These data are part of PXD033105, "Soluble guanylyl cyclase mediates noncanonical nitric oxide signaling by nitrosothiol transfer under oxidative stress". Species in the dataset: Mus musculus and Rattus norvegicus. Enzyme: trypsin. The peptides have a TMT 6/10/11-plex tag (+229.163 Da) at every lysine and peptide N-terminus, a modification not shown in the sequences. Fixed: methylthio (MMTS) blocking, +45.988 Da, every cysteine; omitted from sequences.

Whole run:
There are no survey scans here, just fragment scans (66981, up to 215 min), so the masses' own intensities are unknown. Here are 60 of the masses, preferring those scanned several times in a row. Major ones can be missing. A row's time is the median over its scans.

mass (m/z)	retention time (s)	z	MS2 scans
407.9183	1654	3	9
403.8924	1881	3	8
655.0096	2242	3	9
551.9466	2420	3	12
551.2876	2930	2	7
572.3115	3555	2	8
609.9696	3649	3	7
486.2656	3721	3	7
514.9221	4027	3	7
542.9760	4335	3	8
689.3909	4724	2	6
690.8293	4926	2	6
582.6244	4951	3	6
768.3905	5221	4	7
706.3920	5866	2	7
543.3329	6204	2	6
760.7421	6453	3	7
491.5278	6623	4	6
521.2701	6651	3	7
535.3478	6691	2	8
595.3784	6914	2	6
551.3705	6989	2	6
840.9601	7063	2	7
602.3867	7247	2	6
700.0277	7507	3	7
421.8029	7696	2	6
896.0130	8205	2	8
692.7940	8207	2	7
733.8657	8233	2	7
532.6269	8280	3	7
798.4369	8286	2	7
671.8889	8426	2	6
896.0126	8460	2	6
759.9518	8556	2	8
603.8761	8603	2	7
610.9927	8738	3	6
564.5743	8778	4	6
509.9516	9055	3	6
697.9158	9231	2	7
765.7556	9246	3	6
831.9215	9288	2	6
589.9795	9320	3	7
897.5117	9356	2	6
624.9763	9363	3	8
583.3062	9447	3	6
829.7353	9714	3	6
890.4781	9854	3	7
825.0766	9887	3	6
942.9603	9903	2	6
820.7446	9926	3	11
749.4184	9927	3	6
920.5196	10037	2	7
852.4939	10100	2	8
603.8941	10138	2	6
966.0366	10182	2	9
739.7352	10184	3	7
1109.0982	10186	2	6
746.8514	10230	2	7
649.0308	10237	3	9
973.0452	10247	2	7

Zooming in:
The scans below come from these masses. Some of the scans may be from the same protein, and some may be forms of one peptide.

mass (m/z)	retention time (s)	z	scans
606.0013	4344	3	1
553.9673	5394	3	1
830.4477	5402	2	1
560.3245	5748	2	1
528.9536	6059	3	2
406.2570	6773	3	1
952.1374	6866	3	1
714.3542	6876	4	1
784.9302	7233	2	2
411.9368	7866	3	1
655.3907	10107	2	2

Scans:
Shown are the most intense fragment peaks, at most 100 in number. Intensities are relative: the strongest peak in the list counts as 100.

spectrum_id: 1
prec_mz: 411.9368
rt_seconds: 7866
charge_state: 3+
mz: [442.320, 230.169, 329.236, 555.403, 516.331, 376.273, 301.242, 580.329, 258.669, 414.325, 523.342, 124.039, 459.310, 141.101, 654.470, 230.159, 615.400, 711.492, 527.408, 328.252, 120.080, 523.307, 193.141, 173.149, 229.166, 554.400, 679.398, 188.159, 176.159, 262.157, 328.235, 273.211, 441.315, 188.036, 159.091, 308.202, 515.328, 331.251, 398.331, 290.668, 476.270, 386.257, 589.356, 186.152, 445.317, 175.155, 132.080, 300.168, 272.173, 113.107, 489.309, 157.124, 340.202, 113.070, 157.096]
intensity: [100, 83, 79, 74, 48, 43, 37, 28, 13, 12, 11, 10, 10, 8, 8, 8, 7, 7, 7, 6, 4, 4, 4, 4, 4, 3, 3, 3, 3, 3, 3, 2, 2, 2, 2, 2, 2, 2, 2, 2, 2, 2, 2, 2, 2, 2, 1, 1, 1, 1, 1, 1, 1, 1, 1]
Candidate: VLIVGM[Oxidation]K (prob. 0.99)
Ion assignments:
int VG: 157.096
y2-CH4SO++: 230.159
intact tag: 230.169
y3-CH4SO++: 258.669
y2++: 262.157
y3++: 290.668
a1+: 301.242
y4-CH4SO++: 308.202
b1+: 329.236
y4++: 340.202
y1+: 376.273
a2+: 414.325
b2+: 442.320
y2-CH4SO+: 459.310
y3-CH4SO+: 516.331
y2+: 523.307
a3+: 527.408
b3+: 555.403
y3+: 580.329
y4-CH4SO+: 615.400
b4+: 654.470
y4+: 679.398
b5+: 711.492

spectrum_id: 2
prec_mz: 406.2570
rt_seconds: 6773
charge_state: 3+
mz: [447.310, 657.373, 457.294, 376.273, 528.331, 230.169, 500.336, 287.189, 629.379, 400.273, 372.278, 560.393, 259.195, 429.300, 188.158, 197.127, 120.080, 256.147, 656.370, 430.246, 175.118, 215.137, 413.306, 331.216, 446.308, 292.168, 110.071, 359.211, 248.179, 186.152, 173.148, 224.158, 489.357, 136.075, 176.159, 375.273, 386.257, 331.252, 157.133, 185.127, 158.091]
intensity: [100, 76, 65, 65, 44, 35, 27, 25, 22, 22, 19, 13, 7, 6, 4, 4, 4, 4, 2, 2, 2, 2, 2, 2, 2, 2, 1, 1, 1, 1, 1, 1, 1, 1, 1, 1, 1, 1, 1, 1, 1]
Candidate: GLGAEIAK (prob. 0.99)
Ion assignments:
int IA-CO: 157.133
int IA: 185.127
y2++: 224.158
intact tag: 230.169
a1+: 259.195
b1+: 287.189
a2+: 372.278
y1+: 376.273
b2+: 400.273
a3+: 429.300
y2+: 447.310
b3+: 457.294
a4+: 500.336
b4+: 528.331
y3+: 560.393
a5+: 629.379
b5+: 657.373

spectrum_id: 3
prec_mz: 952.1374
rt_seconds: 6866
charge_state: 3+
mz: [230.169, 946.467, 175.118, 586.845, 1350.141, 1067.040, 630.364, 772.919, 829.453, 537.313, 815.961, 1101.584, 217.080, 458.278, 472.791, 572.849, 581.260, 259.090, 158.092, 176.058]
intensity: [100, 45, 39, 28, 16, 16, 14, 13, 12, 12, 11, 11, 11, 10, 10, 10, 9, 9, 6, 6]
Candidate: VEKEEVSGGGGGISEEEAAQYDR (prob. 0.90)
Ion assignments:
y1-NH3+: 158.092
y1+: 175.118
int SE: 217.080
intact tag: 230.169
int EE: 259.090
b2+: 458.278
b4++: 472.791
b5++: 537.313
y4+: 581.260
b6++: 586.845
b7++: 630.364
b12++: 772.919
b13++: 829.453
precursor-NH3+++: 946.467

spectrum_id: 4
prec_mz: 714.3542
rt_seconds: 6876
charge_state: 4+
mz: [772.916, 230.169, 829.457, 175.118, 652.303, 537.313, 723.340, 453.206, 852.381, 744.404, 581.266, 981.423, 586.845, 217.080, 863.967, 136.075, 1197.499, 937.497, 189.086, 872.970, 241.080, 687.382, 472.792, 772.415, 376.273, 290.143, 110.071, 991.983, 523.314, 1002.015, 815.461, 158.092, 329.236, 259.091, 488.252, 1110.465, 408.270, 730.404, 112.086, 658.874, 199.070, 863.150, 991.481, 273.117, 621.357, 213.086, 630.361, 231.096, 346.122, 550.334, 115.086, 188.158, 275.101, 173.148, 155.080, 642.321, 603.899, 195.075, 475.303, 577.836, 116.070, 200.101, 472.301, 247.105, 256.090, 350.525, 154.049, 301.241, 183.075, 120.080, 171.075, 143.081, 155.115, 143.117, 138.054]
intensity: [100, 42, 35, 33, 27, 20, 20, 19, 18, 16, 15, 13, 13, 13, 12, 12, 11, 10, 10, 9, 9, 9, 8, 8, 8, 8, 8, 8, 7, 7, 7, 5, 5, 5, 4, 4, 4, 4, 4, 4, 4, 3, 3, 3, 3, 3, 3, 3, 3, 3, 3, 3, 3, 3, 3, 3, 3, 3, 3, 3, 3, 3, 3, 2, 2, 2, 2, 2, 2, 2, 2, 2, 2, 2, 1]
Same neutral mass as scan 3, at another charge and at about the same time. Recurring here: scan 3's b4++, b5++, b6++, b7++, b12++, b13++, y1+ and y4+.
Candidate: VEKEEVSGGGGGISEEEAAQYDR (prob. 0.99)
Ion assignments:
immonium R-NH3: 112.086
int AA-CO: 115.086
immonium Y: 136.075
int AA: 143.081
y1-NH3+: 158.092
y1+: 175.118
int SE-CO: 189.086
int SE-H2O: 199.070
int AQ: 200.101
int SE: 217.080
intact tag: 230.169
int EE-CO: 231.096
int EE-H2O: 241.080
int EE: 259.091
y2-NH3+: 273.117
y2+: 290.143
a1+: 301.241
b1+: 329.236
int SEE: 346.122
b3++: 408.270
y3+: 453.206
b4++: 472.792
b5++: 537.313
b6-H2O++: 577.836
y4+: 581.266
b6++: 586.845
b7-H2O++: 621.357
b7++: 630.361
y5+: 652.303
b8++: 658.874
b9++: 687.382
y6+: 723.340
b11++: 744.404
b12++: 772.916
b13++: 829.457
y7+: 852.381
b14-H2O++: 863.967
b14++: 872.970
b15++: 937.497
y8+: 981.423
b16++: 1002.015
y9+: 1110.465
y10+: 1197.499

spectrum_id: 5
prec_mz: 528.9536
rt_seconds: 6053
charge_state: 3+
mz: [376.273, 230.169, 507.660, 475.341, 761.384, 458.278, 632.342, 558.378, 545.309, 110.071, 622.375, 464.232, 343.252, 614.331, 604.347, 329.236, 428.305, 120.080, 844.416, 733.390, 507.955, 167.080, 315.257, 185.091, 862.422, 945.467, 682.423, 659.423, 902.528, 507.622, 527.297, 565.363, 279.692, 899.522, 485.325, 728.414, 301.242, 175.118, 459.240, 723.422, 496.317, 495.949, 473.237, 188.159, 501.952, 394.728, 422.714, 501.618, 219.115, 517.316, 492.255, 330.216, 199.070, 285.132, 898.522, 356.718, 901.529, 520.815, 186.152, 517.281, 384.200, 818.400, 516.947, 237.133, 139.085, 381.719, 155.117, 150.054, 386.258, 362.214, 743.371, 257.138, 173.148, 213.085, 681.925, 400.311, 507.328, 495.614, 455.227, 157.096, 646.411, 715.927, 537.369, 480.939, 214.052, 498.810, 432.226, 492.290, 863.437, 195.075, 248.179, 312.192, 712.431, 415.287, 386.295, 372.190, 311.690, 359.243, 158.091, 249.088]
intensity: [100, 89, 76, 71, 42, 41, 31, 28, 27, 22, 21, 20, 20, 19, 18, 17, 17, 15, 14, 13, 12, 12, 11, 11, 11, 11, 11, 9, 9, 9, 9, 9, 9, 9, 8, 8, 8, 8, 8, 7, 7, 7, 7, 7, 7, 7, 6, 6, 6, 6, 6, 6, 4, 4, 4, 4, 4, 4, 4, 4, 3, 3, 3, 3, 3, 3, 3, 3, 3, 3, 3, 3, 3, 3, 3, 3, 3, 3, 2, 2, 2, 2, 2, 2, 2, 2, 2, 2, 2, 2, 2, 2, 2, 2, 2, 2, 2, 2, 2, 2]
Candidate: LDSSETTM[Oxidation]VK (prob. 0.99)
Ion assignments:
intact tag: 230.169
int TM[Oxidation]: 249.088
y3-CH4SO++: 279.692
y3++: 311.690
a1+: 315.257
y4-CH4SO++: 330.216
b1+: 343.252
y1-NH3+: 359.243
y4++: 362.214
y1+: 376.273
b2+: 458.278
y2+: 475.341
precursor-CH4SO+++: 507.622
precursor-CH4SO+++ 13C: 507.955
a3+: 517.316
b3-H2O+: 527.297
b3+: 545.309
y3-CH4SO+: 558.378
a4+: 604.347
b4-H2O+: 614.331
y3+: 622.375
b4+: 632.342
y4-CH4SO+: 659.423
y4+: 723.422
a5+: 733.390
b5-H2O+: 743.371
b5+: 761.384
b6-H2O+: 844.416
b6+: 862.422
b7-H2O+: 945.467

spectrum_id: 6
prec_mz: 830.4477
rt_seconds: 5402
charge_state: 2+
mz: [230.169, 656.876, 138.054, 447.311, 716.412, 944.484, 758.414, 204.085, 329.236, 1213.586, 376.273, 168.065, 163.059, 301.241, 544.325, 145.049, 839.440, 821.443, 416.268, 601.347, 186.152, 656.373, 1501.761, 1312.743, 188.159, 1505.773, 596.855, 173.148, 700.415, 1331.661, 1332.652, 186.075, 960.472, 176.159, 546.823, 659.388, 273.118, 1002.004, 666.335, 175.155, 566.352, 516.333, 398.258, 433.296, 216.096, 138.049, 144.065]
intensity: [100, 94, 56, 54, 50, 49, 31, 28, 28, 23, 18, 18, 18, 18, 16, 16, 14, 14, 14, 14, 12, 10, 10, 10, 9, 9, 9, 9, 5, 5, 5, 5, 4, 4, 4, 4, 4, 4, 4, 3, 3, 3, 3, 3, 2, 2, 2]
Candidate: VSQGVEDGPDAK (prob. 0.99)
Ion assignments:
intact tag: 230.169
int SQG: 273.118
a1+: 301.241
b1+: 329.236
y1+: 376.273
b2-H2O+: 398.258
b2+: 416.268
y2+: 447.311
a3+: 516.333
b3+: 544.325
b4+: 601.347
y4+: 659.388
y11++: 666.335
b5+: 700.415
y5+: 716.412
precursor-H2O++: 821.443
b7+: 944.484
y7+: 960.472
b10+: 1213.586
y11+: 1331.661

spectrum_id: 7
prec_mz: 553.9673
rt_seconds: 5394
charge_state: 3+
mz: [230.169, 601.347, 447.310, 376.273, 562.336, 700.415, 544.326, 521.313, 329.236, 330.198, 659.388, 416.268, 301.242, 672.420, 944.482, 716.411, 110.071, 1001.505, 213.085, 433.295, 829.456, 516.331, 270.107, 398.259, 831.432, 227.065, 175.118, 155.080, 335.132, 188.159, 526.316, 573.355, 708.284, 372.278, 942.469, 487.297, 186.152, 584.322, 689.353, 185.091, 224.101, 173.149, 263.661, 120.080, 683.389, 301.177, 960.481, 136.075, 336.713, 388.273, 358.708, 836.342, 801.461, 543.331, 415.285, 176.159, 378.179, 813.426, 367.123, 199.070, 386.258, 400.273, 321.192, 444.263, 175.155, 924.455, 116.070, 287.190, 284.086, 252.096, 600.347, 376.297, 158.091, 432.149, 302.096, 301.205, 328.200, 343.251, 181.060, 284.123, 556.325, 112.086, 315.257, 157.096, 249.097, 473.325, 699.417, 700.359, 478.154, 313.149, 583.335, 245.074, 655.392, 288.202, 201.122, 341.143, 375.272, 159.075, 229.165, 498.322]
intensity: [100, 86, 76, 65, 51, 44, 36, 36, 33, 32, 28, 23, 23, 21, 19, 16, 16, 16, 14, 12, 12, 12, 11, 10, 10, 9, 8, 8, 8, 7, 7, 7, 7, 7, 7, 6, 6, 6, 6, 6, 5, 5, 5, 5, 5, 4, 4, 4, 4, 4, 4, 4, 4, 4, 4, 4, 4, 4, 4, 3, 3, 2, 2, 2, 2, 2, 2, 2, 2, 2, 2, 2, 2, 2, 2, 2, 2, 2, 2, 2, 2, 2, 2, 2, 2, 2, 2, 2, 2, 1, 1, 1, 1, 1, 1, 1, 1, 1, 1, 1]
The same neutral mass as scan 6, in a different charge state and at about the same time. Shared peaks include scan 6's b4+, b5+, b7+, y1+, y2+, y4+, y5+ and y7+.
Candidate: VSQGVEDGPDAK (prob. 0.99)
Ion assignments:
int GP: 155.080
int GV: 157.096
int PD-CO: 185.091
int PD: 213.085
int ED-H2O: 227.065
intact tag: 230.169
int ED: 245.074
int DGP: 270.107
int EDG-H2O: 284.086
int PDA: 284.123
a1+: 301.242
int EDG: 302.096
y4-H2O++: 321.192
b1+: 329.236
y4++: 330.198
int GPDA: 341.143
y5++: 358.708
y1+: 376.273
a2+: 388.273
b2-H2O+: 398.259
b2+: 416.268
y2+: 447.310
a3+: 516.331
b3-H2O+: 526.316
b3+: 544.326
y3+: 562.336
a4+: 573.355
b4-H2O+: 583.335
b4-NH3+: 584.322
b4+: 601.347
y4+: 659.388
a5+: 672.420
b5-NH3+: 683.389
b5+: 700.415
y5+: 716.411
a6+: 801.461
y6-H2O+: 813.426
b6+: 829.456
y6+: 831.432
y7-H2O+: 942.469
b7+: 944.482
y7+: 960.481
b8+: 1001.505

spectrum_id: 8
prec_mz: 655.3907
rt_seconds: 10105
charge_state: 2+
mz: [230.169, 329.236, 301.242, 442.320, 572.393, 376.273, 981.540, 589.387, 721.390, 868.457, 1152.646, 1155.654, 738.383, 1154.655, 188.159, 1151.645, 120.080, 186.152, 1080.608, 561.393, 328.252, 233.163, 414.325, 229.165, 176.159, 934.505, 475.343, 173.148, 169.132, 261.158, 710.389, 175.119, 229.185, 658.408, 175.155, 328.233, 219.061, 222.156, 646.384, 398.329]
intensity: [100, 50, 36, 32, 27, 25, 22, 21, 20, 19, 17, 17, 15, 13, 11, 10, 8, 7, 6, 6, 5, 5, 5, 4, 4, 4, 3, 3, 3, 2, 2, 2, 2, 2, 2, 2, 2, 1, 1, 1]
Candidate: VLFCPVK (prob. 0.99)
Ion assignments:
immonium F: 120.080
intact tag: 230.169
int LF-CO: 233.163
int LF: 261.158
a1+: 301.242
b1+: 329.236
y1+: 376.273
a2+: 414.325
b2+: 442.320
y2+: 475.343
a3+: 561.393
y3+: 572.393
b3+: 589.387
precursor-H2O++: 646.384
a4+: 710.389
y4+: 721.390
b4+: 738.383
y5+: 868.457
b6+: 934.505
y6+: 981.540

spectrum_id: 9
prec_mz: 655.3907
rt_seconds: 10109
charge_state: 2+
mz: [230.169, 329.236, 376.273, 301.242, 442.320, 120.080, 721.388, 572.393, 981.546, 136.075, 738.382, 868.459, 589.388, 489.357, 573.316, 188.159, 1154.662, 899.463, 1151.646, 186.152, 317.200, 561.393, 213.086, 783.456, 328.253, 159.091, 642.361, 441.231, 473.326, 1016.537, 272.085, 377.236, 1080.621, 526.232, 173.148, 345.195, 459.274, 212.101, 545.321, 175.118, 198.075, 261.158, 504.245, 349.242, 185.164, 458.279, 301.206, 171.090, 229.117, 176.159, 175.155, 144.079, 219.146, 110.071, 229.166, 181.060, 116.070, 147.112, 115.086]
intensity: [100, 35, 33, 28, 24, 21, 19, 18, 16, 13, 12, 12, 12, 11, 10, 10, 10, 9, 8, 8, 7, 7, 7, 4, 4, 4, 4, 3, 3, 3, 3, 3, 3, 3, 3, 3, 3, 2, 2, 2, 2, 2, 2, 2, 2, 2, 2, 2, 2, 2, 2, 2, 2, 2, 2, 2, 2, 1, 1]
Same precursor as scan 8 and at about the same time. Recurring here: scan 8's b2+, b3+, b4+, y1+, y3+, y4+, y5+ and y6+.
Candidate: VLFCPVK (prob. 0.98)
Ion assignments:
immonium F: 120.080
intact tag: 230.169
int LF: 261.158
a1+: 301.242
b1+: 329.236
y1+: 376.273
b2+: 442.320
a3+: 561.393
y3+: 572.393
b3+: 589.388
y4+: 721.388
b4+: 738.382
y5+: 868.459
y6+: 981.546

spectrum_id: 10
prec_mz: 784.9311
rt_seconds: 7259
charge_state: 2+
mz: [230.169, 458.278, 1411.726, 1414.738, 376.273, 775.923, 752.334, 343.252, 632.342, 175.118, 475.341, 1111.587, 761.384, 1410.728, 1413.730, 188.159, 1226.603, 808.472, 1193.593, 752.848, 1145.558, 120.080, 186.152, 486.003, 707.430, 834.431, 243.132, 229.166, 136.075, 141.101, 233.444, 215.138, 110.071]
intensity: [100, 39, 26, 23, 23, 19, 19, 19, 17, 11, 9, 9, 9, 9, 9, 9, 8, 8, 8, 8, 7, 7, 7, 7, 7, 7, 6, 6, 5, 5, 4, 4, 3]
Against scan 5, this peptide measures about 15.99 Da lighter. Recurring here: scan 5's b1+, b2+, b4+, b5+, y1+ and y2+. Shifted by that mass: scan 5's y4+ to 707.430.
Candidate: LDSSETTMVK (prob. 0.99)
Ion assignments:
intact tag: 230.169
b1+: 343.252
y1+: 376.273
b2+: 458.278
y2+: 475.341
b4+: 632.342
y4+: 707.430
b5+: 761.384
precursor-H2O++: 775.923
y5+: 808.472
y8+: 1111.587
b9+: 1193.593
y9+: 1226.603

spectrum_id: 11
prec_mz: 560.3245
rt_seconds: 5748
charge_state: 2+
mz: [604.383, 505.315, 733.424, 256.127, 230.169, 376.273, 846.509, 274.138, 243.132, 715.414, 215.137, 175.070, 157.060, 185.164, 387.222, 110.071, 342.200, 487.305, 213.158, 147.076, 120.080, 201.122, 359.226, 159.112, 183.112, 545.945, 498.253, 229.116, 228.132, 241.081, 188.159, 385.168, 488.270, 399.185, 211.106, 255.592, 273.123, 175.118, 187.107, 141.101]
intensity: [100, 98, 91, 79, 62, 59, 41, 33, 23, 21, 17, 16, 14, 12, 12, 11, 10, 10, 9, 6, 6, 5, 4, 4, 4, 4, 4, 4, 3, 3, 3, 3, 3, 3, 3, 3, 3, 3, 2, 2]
Candidate: unidentified

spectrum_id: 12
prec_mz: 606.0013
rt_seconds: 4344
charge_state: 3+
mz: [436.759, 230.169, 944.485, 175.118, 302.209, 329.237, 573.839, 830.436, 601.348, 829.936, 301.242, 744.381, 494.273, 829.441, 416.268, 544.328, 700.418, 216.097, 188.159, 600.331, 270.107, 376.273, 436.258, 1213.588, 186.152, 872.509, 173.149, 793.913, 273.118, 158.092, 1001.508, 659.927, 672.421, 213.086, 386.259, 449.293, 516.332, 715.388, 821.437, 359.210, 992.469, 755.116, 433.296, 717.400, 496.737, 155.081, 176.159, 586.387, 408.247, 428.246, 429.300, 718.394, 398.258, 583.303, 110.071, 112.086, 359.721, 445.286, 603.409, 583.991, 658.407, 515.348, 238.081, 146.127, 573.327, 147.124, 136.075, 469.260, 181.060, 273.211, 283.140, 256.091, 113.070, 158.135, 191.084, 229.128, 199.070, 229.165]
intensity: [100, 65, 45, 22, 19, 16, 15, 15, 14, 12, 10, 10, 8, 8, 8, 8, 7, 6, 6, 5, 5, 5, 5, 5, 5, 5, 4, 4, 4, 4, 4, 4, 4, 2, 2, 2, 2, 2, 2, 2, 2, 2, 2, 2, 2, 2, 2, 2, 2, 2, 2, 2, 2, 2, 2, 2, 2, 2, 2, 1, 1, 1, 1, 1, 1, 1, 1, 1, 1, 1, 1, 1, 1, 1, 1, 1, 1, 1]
Against scan 6, this peptide measures about 156.10 Da heavier. The peaks in common include scan 6's b1+, b2+, b3+, b4+, b5+, b7+ and b10+. Moved by the same mass, divided by the ion's charge: scan 6's y2+ to 603.409 (y3+ here), y5+ to 872.509 (y6+ here), y11++ to 744.381 (y12++ here).
Candidate: VSQGVEDGPDAKR (prob. 0.99)
Ion assignments:
immonium R-NH3: 112.086
int GP: 155.081
y1-NH3+: 158.092
y1+: 175.118
int PD: 213.086
int SQ: 216.097
intact tag: 230.169
int DGP: 270.107
int SQG: 273.118
a1+: 301.242
y3++: 302.209
b1+: 329.237
y4++: 359.721
b2-H2O+: 398.258
y5++: 408.247
b2+: 416.268
y6-NH3++: 428.246
int AK: 429.300
y6++: 436.759
y7++: 494.273
y2-NH3+: 515.348
a3+: 516.332
b3+: 544.328
y3-NH3+: 586.387
precursor-NH3+++: 600.331
b4+: 601.348
y3+: 603.409
a5+: 672.421
b5+: 700.418
y12++: 744.381
b12++: 821.437
y6+: 872.509
b7+: 944.485
b8+: 1001.508
b10+: 1213.588

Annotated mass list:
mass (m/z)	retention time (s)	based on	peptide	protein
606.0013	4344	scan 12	VSQGVEDGPDAKR	Sae1
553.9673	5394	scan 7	VSQGVEDGPDAK	Sae1
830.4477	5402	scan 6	VSQGVEDGPDAK	Sae1
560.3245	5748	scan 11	no label	-
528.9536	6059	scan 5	LDSSETTM[Oxidation]VK	Sae1
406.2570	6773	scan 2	GLGAEIAK	Sae1
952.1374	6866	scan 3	VEKEEVSGGGGGISEEEAAQYDR	Sae1
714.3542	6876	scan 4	VEKEEVSGGGGGISEEEAAQYDR	Sae1
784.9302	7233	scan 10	LDSSETTMVK	Sae1
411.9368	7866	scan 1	VLIVGM[Oxidation]K	Sae1
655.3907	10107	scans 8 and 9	VLFCPVK	Sae1

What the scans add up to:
- Scans 1, 2, 3, 4, 5, 6, 7, 8, 9, 10 and 12: 7 peptides of SUMO-activating enzyme subunit 1 (Sae1, Q6AXQ0, Rattus norvegicus). These scans cover residues 2-24, 42-56, 187-199, 202-211 and 214-220 of its 349 residues.